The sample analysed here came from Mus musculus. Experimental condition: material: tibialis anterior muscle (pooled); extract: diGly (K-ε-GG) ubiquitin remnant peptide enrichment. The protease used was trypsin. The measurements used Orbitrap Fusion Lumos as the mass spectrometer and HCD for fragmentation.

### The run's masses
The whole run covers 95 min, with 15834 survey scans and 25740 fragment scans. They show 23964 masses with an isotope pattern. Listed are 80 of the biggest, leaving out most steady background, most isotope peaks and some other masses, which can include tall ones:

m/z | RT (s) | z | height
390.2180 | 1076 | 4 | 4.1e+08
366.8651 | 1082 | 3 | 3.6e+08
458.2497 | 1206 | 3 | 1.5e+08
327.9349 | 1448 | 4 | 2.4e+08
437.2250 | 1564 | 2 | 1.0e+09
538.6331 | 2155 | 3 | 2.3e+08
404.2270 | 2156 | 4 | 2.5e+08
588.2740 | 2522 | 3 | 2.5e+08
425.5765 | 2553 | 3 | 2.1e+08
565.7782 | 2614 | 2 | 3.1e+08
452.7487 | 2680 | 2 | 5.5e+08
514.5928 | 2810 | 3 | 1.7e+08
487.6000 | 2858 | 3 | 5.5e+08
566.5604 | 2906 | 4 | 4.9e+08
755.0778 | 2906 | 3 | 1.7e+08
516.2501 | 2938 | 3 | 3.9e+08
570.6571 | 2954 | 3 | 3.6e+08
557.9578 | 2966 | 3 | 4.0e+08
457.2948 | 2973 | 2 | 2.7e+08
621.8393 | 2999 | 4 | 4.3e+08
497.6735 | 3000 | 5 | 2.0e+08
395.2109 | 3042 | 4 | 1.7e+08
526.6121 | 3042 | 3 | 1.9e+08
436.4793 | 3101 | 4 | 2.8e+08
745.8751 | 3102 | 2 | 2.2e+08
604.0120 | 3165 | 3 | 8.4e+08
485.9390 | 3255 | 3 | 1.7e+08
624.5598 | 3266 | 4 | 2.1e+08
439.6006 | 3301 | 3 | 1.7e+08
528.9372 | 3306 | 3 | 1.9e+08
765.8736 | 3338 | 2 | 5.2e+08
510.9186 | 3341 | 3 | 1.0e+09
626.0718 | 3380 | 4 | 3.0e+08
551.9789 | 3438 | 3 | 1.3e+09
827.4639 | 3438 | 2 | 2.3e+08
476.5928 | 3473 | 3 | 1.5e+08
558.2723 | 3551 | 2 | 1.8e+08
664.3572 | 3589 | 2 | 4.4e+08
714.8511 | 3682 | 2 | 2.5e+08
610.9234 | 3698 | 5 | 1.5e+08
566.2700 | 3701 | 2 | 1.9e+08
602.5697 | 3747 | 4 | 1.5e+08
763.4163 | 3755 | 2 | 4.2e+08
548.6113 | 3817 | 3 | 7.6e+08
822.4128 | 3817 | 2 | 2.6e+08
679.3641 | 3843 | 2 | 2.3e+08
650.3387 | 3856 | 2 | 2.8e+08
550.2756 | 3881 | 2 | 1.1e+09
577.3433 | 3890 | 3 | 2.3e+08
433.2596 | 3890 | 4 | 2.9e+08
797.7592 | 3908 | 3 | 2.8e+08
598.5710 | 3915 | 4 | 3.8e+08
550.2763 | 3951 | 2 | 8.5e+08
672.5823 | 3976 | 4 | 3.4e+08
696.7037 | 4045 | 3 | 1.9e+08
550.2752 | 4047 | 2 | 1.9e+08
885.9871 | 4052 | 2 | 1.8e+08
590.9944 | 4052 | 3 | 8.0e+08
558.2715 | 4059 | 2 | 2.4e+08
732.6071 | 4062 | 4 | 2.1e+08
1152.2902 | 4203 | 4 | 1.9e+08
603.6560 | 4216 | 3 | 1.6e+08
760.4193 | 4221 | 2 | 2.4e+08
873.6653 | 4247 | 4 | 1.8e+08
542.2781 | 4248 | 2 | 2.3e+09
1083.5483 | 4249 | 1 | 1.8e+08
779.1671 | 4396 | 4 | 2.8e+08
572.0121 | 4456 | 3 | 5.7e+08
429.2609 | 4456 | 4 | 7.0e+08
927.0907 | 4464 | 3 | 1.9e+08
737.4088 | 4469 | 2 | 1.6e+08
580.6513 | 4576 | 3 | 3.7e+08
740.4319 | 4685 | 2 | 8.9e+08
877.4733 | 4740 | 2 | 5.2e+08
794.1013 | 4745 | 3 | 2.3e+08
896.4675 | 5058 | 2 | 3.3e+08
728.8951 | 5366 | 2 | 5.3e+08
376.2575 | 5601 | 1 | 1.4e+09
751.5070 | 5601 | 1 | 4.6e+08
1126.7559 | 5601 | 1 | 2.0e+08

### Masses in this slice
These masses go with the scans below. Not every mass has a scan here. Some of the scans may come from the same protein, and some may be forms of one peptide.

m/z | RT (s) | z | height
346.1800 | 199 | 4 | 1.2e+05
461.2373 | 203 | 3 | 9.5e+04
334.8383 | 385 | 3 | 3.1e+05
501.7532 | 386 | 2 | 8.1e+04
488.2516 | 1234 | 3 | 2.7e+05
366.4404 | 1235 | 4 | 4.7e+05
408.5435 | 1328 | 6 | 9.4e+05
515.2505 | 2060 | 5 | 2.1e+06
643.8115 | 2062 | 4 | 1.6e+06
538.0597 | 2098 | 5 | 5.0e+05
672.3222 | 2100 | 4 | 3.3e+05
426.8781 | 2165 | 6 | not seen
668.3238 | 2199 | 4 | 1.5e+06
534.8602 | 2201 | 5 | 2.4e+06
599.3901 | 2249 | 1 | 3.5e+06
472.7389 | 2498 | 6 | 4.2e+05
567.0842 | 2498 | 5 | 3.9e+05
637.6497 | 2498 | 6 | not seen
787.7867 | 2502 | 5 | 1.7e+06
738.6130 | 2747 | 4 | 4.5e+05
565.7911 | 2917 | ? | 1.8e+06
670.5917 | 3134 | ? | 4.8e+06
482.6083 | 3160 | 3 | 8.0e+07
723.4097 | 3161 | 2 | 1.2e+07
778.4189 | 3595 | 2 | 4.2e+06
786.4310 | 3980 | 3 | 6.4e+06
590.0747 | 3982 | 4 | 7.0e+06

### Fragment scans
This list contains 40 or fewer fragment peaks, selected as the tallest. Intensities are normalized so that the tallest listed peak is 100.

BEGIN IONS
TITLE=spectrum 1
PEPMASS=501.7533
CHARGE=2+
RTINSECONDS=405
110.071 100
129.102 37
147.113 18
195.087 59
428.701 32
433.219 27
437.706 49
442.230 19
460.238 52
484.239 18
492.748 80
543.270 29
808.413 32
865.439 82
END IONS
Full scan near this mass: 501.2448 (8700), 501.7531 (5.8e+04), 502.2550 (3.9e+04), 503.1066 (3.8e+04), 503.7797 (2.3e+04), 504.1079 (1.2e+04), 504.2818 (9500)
Fragment annotation: 110.07 immonium H; 865.44 y8; 492.75 precursor-H2O 2+; 195.09 b2; 460.24 y4; 129.10 y1-H2O; 808.41 y7; 428.70 b8 2+; 543.27 b5; 433.22 y8 2+; 442.23 y4-H2O; 147.11 y1
Peptide call: HGGYKPTDK, 99%

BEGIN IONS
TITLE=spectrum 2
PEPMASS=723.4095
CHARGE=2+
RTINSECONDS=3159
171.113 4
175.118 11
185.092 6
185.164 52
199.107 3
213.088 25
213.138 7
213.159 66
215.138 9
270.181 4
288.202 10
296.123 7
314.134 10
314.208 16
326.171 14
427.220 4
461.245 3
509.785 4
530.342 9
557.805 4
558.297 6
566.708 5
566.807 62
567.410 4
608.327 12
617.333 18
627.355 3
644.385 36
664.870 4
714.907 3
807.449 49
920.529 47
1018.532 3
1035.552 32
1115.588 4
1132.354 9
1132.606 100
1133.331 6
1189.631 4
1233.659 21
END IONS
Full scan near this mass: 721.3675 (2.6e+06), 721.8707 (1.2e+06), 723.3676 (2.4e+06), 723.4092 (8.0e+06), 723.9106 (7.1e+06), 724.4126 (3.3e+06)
Fragment annotation: 1132.61 y8; 213.16 b2; 566.81 y8 2+; 185.16 a2; 807.45 y5; 920.53 y6; 644.39 y4; 1035.55 y7; 213.09 int(PD); 1233.66 y9; 617.33 y9 2+; 314.21 b3; 326.17 int(PDL); 608.33 y9-H2O 2+; 175.12 y1; 314.13 int(TPD); 288.20 y2; 215.14 int(LT); 530.34 y3; 296.12 int(TPD-H2O); 185.09 int(PD-CO); 558.30 y8-NH3 2+; 1115.59 y8-NH3; 557.81 y8-H2O 2+; 171.11 int(TP-CO); 427.22 int(LTPD); 664.87 y10-H2O 2+; 1018.53 y7-NH3; 199.11 int(TP); 627.36 y4-NH3; 714.91 precursor-NH3 2+
Peptide call: VLTPDLYNK(+114.04)LR, 99%

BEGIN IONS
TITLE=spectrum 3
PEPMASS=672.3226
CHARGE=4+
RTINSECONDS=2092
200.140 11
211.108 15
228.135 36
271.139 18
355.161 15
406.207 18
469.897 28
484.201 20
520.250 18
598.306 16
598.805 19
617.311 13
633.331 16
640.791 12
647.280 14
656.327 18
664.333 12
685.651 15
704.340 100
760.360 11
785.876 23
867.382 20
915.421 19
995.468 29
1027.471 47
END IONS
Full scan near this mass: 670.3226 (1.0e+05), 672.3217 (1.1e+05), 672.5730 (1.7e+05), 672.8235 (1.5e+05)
Fragment annotation: 704.34 y12 2+; 1027.47 y17 2+; 228.14 b2; 995.47 y8; 469.90 y12 3+; 785.88 y13 2+; 484.20 int(PQEE); 867.38 y7; 598.81 y10 2+ isotope; 520.25 int(NYK(+114.04)); 406.21 int(YK(+114.04)); 633.33 b4; 598.31 y10 2+; 355.16 int(PQE); 211.11 b2-NH3; 200.14 a2
Peptide call: LNYK(+114.04)PQEEYPDLSKHNNHM(+15.99)AK, 90%

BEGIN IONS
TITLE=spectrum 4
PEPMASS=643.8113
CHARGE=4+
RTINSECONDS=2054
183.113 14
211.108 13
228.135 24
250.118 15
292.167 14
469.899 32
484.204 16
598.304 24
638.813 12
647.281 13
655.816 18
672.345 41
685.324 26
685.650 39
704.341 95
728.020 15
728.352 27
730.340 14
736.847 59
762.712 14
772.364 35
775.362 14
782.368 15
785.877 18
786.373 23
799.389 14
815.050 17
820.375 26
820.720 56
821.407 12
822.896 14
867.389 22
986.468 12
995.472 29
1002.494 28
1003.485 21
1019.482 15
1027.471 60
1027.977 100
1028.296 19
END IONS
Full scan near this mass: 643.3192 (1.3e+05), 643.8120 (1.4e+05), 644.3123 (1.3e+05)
Compared with scan 3, the neutral mass is about 114.05 Da lighter. The peaks in common include scan 3's b2, y7, y8, y10 2+, y12 2+, y12 3+, y13 2+ and y17 2+.
Fragment annotation: 1027.98 y17 2+ isotope; 704.34 y12 2+; 1027.47 y17 2+; 736.85 b12-H2O 2+; 672.35 y12-CH4SO 2+; 469.90 y12 3+; 995.47 y8; 1002.49 b8; 728.35 y18 3+ isotope; 685.32 y17 3+; 820.38 y20 3+; 598.30 y10 2+; 228.14 b2; 786.37 y13 2+ isotope; 867.39 y7; 785.88 y13 2+; 655.82 y11 2+; 484.20 int(PQEE); 782.37 y19 3+; 728.02 y18 3+; 730.34 y6; 292.17 int(YK); 211.11 b2-NH3
Peptide call: LNYKPQEEYPDLSKHNNHM(+15.99)AK, 99%

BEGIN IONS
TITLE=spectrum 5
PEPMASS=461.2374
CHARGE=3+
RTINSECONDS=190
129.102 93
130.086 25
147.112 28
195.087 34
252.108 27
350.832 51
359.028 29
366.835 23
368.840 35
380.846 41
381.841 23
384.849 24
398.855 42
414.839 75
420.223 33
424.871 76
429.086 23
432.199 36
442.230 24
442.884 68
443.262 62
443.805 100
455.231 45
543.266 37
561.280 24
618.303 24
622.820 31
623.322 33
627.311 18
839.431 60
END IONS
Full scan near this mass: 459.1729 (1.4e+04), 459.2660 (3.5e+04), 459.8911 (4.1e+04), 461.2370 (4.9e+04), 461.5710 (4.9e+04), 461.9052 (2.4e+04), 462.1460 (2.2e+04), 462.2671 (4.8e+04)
Compared with scan 1, the neutral mass is about 379.20 Da heavier. Shared peaks include that scan's b2, b5 and y1. Moved by the same mass, divided by the ion's charge: scan 1's b8 2+ to 618.30 (b10 2+ here), y4 to 839.43 (y6 here), y8 2+ to 622.82 (y10 2+ here).
Fragment annotation: 129.10 y1-H2O; 839.43 y6; 455.23 precursor-H2O 3+; 543.27 b5; 195.09 b2; 623.32 y4-H2O; 420.22 y6 2+; 622.82 y10 2+; 147.11 y1; 252.11 b3; 130.09 y1-NH3; 618.30 b10 2+; 442.23 int(KPTD)
Peptide call: HGGYKPTDK(+114.04)HK, 98%

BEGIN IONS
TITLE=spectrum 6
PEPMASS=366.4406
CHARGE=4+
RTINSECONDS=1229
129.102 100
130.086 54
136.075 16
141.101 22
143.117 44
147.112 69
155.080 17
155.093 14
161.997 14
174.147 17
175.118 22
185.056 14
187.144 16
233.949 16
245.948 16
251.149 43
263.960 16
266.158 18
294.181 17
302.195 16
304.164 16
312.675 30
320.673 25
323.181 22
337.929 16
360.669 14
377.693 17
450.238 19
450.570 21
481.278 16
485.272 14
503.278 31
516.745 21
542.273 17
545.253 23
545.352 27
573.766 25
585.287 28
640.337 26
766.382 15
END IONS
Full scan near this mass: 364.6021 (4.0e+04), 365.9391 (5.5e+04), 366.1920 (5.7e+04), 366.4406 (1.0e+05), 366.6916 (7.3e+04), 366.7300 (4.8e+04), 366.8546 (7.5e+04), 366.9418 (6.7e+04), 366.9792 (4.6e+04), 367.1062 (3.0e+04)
Fragment annotation: 129.10 y1-H2O; 147.11 y1; 130.09 y1-NH3; 503.28 y4; 640.34 y5; 320.67 y5 2+; 545.25 b8 2+; 377.69 y6 2+; 542.27 y9 2+; 485.27 y4-H2O
Peptide call: HK(+114.04)TDLNHENLK, 99%

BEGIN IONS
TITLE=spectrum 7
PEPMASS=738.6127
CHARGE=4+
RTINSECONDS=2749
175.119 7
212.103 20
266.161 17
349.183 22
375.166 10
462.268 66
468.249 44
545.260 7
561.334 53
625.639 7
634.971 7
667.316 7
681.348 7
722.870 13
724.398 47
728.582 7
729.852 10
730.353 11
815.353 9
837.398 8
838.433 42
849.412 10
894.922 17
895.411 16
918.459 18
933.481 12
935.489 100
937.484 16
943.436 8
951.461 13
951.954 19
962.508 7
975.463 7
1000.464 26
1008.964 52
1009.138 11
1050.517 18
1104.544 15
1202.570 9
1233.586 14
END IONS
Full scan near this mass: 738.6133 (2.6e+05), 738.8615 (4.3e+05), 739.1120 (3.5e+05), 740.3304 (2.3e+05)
Fragment annotation: 935.49 y8; 462.27 y4; 561.33 y5; 1008.96 b17 2+; 724.40 y6; 468.25 y8 2+; 838.43 y7; 1000.46 b17-NH3 2+; 349.18 y3; 212.10 int(PN); 918.46 y8-NH3; 1050.52 y9; 894.92 b15 2+; 266.16 b2; 722.87 b11 2+; 951.46 b16 2+; 375.17 int(PNY); 1202.57 b10; 837.40 b14 2+; 545.26 b9 2+; 175.12 y1; 975.46 b8
Peptide call: HKTDLNHENLK(+114.04)GGDDLDPNYVLSSR, 99%

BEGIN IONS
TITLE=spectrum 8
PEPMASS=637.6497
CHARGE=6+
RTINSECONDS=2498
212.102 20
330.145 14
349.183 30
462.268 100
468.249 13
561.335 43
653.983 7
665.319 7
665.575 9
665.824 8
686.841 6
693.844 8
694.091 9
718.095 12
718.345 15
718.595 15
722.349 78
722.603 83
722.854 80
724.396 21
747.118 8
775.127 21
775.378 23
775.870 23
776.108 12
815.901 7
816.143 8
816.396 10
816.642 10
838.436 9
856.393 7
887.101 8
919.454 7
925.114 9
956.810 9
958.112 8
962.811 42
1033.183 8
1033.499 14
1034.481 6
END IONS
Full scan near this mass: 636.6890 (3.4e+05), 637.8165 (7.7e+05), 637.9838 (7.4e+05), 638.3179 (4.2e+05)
Relative to scan 7, the neutral mass is about 869.43 Da heavier. Recurring here: that scan's y3, y4, y5, y6, y7 and y8 2+.
Fragment annotation: 462.27 y4; 561.34 y5; 349.18 y3; 724.40 y6; 1033.50 y9-NH3; 468.25 y8 2+; 838.44 y7; 856.39 b8
Peptide call: HGGYKPTDKHKTDLNHENLKGGDDLDPNYVLSSR, 60%

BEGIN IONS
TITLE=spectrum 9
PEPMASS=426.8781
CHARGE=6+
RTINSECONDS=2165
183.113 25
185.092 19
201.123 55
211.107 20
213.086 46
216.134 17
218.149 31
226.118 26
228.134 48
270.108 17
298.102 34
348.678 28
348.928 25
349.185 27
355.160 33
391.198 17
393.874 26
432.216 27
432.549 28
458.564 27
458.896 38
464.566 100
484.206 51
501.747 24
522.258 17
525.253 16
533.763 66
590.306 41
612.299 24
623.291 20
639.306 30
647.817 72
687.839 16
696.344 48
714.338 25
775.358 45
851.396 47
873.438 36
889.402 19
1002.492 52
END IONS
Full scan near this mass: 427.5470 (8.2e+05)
Against scan 4, the neutral mass is about 15.99 Da lighter. Shared peaks include that scan's b2 and b8. Moved by the same mass, divided by the ion's charge: that scan's y6 to 714.34, y7 to 851.40, y10 2+ to 590.31, y11 2+ to 647.82, y12 2+ to 696.34.
Fragment annotation: 464.57 y12 3+; 647.82 y11 2+; 533.76 y9 2+; 201.12 y2-NH3; 1002.49 b8; 484.21 int(PQEE); 228.13 b2; 696.34 y12 2+; 851.40 y7; 213.09 int(PD); 590.31 y10 2+; 873.44 b7; 355.16 int(PQE); 218.15 y2; 639.31 y11-NH3 2+; 432.55 y11 3+ isotope; 349.19 y3; 432.22 y11 3+; 226.12 int(PQ); 393.87 y10 3+; 714.34 y6; 501.75 b8 2+; 211.11 b2-NH3; 623.29 b10-NH3 2+; 185.09 int(PD-CO); 391.20 b3; 216.13 int(SK); 525.25 y9-NH3 2+; 687.84 y12-NH3 2+
Peptide call: LNYKPQEEYPDLSKHNNHMAK, 99%

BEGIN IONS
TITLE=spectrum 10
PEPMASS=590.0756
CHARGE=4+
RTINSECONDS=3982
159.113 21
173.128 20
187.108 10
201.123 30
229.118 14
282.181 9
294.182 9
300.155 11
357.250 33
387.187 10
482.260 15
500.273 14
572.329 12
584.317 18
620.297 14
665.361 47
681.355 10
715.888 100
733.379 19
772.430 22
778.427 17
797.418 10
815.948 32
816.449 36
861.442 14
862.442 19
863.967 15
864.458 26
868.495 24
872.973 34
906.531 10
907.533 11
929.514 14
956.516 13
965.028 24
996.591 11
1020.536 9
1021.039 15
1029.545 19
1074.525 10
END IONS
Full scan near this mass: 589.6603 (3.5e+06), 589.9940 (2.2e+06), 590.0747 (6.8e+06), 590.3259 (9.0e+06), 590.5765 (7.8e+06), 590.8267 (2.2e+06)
Fragment annotation: 715.89 y12 2+; 665.36 y11 2+; 816.45 y14 2+ isotope; 872.97 y15 2+; 357.25 y3; 815.95 y14 2+; 201.12 b2; 864.46 y15-NH3 2+; 868.50 y7; 965.03 y17 2+; 772.43 y13 2+; 159.11 int(SV-CO); 173.13 a2; 1029.55 y18 2+; 482.26 b5-H2O; 1021.04 y18-NH3 2+; 863.97 y15-H2O 2+; 500.27 b5; 229.12 int(VE); 929.51 y16 2+; 956.52 y17-NH3 2+; 572.33 y9 2+; 996.59 y8; 300.16 int(VEA); 387.19 int(SVEA); 187.11 int(SV); 1020.54 y18-H2O 2+; 282.18 b3-H2O
Peptide call: LSVEALNSLTGEFKGKYYPLK, 99%
Further peaks fit a co-eluting peptide: RFC(+57.02)VGLQKIEEIFK, 3+, precursor 589.66. Ions: 294.18 y2; 620.30 b5; 733.38 b6; 861.44 b7; 906.53 y7

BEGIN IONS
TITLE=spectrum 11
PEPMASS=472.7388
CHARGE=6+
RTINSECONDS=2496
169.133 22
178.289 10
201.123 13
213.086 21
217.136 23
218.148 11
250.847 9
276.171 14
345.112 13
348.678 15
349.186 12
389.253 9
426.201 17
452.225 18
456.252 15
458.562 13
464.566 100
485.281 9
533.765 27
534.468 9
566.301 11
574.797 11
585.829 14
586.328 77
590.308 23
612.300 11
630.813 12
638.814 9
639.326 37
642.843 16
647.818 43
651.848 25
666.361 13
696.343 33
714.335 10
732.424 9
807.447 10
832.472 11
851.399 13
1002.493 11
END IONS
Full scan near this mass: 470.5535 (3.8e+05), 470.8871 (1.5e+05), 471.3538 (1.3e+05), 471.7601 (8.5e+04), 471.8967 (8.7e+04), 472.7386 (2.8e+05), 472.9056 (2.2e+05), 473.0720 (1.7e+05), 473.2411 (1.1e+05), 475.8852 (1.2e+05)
Compared with scan 9, this peptide measures about 275.16 Da heavier. Recurring here: that scan's y3, y6, y7, y9 2+, y10 2+, y11 2+, y12 2+ and y12 3+. Shifted by that mass, divided by the ion's charge: scan 9's b3 to 666.36 (b5 here), b8 2+ to 639.33 (b10 2+ here).
Fragment annotation: 464.57 y12 3+; 647.82 y11 2+; 639.33 b10 2+; 696.34 y12 2+; 533.77 y9 2+; 590.31 y10 2+; 213.09 int(PD); 426.20 y7 2+; 276.17 b2; 666.36 b5; 201.12 y2-NH3; 851.40 y7; 630.81 b10-NH3 2+; 349.19 y3; 566.30 b9-NH3 2+; 218.15 y2; 714.34 y6; 485.28 b4-H2O; 638.81 y11-H2O 2+; 389.25 b3
Peptide call: FKLNYKPQEEYPDLSKHNNHMAK, 99%

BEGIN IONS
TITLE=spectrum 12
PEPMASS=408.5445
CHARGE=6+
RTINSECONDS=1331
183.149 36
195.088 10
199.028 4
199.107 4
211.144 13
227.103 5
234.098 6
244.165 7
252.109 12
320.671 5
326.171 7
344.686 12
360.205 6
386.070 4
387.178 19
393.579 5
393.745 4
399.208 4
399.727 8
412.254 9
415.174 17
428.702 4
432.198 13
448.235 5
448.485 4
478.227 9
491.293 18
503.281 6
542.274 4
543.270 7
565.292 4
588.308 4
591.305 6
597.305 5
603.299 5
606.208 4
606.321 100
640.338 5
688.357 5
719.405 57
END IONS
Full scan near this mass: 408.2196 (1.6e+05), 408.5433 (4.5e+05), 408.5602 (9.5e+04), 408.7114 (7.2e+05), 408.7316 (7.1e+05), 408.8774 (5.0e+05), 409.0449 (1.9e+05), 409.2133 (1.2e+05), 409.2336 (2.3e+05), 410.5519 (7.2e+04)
Compared with scan 6, the neutral mass is about 983.49 Da heavier. The peaks in common include that scan's y4, y5, y5 2+ and y9 2+.
Fragment annotation: 606.32 y10 2+; 387.18 a4; 415.17 b4; 252.11 b3; 195.09 b2; 543.27 b5; 503.28 y4; 234.10 b3-H2O; 640.34 y5; 320.67 y5 2+; 542.27 y9 2+; 428.70 b8 2+
Peptide call: HGGYKPTDK(+114.04)HKTDLNHENLK, 55%; or HGGYKPTDKHK(+114.04)TDLNHENLK, 30%
Localization is not certain.

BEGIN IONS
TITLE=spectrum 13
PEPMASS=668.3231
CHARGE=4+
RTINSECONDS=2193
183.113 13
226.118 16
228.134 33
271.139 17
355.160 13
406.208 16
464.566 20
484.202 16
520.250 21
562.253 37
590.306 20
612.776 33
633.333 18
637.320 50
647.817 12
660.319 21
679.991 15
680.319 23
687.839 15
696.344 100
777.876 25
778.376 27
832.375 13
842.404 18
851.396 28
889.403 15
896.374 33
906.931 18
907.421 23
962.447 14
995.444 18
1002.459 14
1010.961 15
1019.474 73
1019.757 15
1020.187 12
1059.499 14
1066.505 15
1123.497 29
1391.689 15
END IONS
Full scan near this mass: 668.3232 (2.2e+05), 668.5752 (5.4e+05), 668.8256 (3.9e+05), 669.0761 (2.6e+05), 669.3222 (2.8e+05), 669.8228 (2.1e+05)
Relative to scan 3, the neutral mass is about 16.00 Da lighter. Recurring here: scan 3's b2 and b4. Shifted by that mass, divided by the ion's charge: scan 3's y7 to 851.40, y10 2+ to 590.31, y12 2+ to 696.34, y12 3+ to 464.57, y13 2+ to 777.88.
Fragment annotation: 696.34 y12 2+; 1019.47 y17 2+; 228.13 b2; 851.40 y7; 778.38 y13 2+ isotope; 777.88 y13 2+; 680.32 b10-NH3 2+; 520.25 int(NYK(+114.04)); 464.57 y12 3+; 590.31 y10 2+; 906.93 y15 2+; 633.33 b4; 842.40 y14 2+; 226.12 int(PQ); 484.20 int(PQEE); 406.21 int(YK(+114.04)); 1010.96 y17-NH3 2+; 679.99 y17 3+; 687.84 y12-NH3 2+; 1066.51 y9; 1391.69 y12; 962.45 y8-NH3; 355.16 int(PQE); 647.82 y11 2+
Peptide call: LNYK(+114.04)PQEEYPDLSKHNNHMAK, 99%

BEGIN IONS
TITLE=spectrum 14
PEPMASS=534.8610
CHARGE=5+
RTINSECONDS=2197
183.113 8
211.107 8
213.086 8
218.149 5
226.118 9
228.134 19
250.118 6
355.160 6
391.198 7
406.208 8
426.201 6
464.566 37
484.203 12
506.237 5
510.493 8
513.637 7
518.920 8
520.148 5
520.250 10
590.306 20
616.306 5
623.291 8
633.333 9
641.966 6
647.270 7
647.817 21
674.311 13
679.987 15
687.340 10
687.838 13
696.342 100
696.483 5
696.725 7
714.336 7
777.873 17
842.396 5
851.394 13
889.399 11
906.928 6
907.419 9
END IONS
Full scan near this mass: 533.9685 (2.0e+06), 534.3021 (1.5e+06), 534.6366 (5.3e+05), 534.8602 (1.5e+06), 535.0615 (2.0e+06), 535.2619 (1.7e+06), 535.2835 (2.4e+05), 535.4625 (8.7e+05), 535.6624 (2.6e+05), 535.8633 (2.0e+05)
Same neutral mass as scan 13, in a different charge state and at about the same time. The peaks in common include scan 13's y10 2+, y11 2+, y12 2+, y12 3+, y13 2+, y14 2+, y15 2+ and y17 3+.
Fragment annotation: 696.34 y12 2+; 464.57 y12 3+; 647.82 y11 2+; 590.31 y10 2+; 228.13 b2; 777.87 y13 2+; 679.99 y17 3+; 687.84 y12-NH3 2+; 851.39 y7; 484.20 int(PQEE); 520.25 int(NYK(+114.04)); 687.34 y12-H2O 2+; 633.33 b4; 226.12 int(PQ); 518.92 y13 3+; 213.09 int(PD); 406.21 int(YK(+114.04)); 211.11 b2-NH3; 647.27 int(PQEEY); 391.20 b3; 714.34 y6; 906.93 y15 2+; 355.16 int(PQE); 426.20 y7 2+; 218.15 y2; 616.31 b4-NH3; 842.40 y14 2+
Peptide call: LNYK(+114.04)PQEEYPDLSKHNNHMAK, 99%

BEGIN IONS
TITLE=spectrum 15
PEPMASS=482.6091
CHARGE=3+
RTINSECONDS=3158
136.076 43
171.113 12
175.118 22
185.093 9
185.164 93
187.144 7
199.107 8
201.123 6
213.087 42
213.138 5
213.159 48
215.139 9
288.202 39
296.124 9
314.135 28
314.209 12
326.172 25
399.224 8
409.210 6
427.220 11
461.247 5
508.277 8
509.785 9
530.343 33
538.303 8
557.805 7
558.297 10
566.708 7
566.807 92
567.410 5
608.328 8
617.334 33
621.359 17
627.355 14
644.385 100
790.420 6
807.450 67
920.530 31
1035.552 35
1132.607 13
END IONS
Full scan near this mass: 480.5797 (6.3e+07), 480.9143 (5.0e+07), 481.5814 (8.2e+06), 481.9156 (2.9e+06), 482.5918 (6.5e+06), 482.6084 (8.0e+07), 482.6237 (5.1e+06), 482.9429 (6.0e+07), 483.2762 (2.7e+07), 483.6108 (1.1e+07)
Same neutral mass as scan 2, in a different charge state and at about the same time. Shared peaks include that scan's y3, y4, y5, y6, y7, y8, y8 2+ and y9 2+.
Fragment annotation: 644.39 y4; 185.16 a2; 566.81 y8 2+; 807.45 y5; 213.16 b2; 136.08 immonium Y; 213.09 int(PD); 288.20 y2; 1035.55 y7; 617.33 y9 2+; 530.34 y3; 920.53 y6; 314.14 int(TPD); 326.17 int(PDL); 175.12 y1; 621.36 b6-H2O; 627.36 y4-NH3; 1132.61 y8; 171.11 int(TP-CO); 314.21 b3; 427.22 int(LTPD); 558.30 y8-NH3 2+; 185.09 int(PD-CO); 215.14 int(LT); 296.12 int(TPD-H2O); 199.11 int(TP); 608.33 y9-H2O 2+; 508.28 b5-H2O; 187.14 int(LT-CO); 557.81 y8-H2O 2+; 790.42 y5-NH3
Peptide call: VLTPDLYNK(+114.04)LR, 99%

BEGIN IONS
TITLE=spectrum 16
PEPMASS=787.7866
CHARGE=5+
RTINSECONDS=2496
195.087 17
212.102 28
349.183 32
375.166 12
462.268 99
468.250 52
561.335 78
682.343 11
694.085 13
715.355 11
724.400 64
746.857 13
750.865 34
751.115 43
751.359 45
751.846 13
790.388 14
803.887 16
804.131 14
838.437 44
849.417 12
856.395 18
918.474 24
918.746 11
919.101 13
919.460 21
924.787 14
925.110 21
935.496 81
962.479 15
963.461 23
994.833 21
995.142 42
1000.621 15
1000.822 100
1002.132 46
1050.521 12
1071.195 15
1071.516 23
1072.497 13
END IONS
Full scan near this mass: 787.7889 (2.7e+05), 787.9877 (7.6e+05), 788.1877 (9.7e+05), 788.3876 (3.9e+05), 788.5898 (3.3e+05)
Relative to scan 7, this peptide measures about 983.47 Da heavier. The peaks in common include that scan's y3, y4, y5, y6, y7, y8, y8 2+ and y9.
Fragment annotation: 1000.82 b26 3+; 462.27 y4; 935.50 y8; 561.34 y5; 724.40 y6; 468.25 y8 2+; 838.44 y7; 349.18 y3; 212.10 int(PN); 918.47 y8-NH3; 963.46 b16-H2O 2+; 856.40 b8; 195.09 b2; 962.48 b25 3+; 1071.20 b28 3+; 924.79 b24 3+; 790.39 b13 2+; 375.17 int(PNY); 1050.52 y9; 682.34 b11 2+
Peptide call: HGGYKPTDKHK(+114.04)TDLNHENLKGGDDLDPNYVLSSR, 50%; or HGGYKPTDK(+114.04)HKTDLNHENLKGGDDLDPNYVLSSR, 35%
Localization is not certain.

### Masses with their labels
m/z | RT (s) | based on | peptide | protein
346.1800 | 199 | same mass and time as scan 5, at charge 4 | HGGYKPTDK(+114.04)HK | Ckm
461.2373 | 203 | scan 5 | HGGYKPTDK(+114.04)HK | Ckm
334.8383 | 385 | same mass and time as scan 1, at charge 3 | HGGYKPTDK | Ckm
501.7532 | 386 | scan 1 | HGGYKPTDK | Ckm
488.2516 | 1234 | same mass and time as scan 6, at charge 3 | HK(+114.04)TDLNHENLK | Ckm
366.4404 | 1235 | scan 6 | HK(+114.04)TDLNHENLK | Ckm
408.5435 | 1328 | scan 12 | HGGYKPTDK(+114.04)HKTDLNHENLK (site uncertain) | Ckm
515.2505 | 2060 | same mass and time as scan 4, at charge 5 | LNYKPQEEYPDLSKHNNHM(+15.99)AK | Ckm
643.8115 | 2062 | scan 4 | LNYKPQEEYPDLSKHNNHM(+15.99)AK | Ckm
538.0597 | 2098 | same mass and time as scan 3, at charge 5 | LNYK(+114.04)PQEEYPDLSKHNNHM(+15.99)AK | Ckm
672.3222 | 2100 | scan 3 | LNYK(+114.04)PQEEYPDLSKHNNHM(+15.99)AK | Ckm
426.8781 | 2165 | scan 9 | LNYKPQEEYPDLSKHNNHMAK | Ckm
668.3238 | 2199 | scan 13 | LNYK(+114.04)PQEEYPDLSKHNNHMAK | Ckm
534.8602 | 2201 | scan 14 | LNYK(+114.04)PQEEYPDLSKHNNHMAK | Ckm
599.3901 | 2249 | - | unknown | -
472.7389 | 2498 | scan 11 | FKLNYKPQEEYPDLSKHNNHMAK | Ckm
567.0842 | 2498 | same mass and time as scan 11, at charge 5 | FKLNYKPQEEYPDLSKHNNHMAK | Ckm
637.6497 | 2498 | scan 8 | HGGYKPTDKHKTDLNHENLKGGDDLDPNYVLSSR (uncertain) | Ckm, if the peptide is right
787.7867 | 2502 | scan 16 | HGGYKPTDKHK(+114.04)TDLNHENLKGGDDLDPNYVLSSR (site uncertain) | Ckm
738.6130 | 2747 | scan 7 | HKTDLNHENLK(+114.04)GGDDLDPNYVLSSR | Ckm
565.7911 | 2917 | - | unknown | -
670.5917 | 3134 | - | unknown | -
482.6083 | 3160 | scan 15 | VLTPDLYNK(+114.04)LR | Ckm
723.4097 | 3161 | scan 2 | VLTPDLYNK(+114.04)LR | Ckm
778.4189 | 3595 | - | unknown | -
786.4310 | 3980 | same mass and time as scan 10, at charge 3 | LSVEALNSLTGEFKGKYYPLK | Ckm
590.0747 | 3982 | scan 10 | LSVEALNSLTGEFKGKYYPLK | Ckm

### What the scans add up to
- Scans 1, 2, 3, 4, 5, 6, 7, 9, 10, 11, 12, 13, 14, 15 and 16: 10 peptides of Creatine kinase M-type (Ckm, P07310). These scans cover residues 10-43, 97-130 and 157-177 of its 381 residues. Scan 8 may belong here too.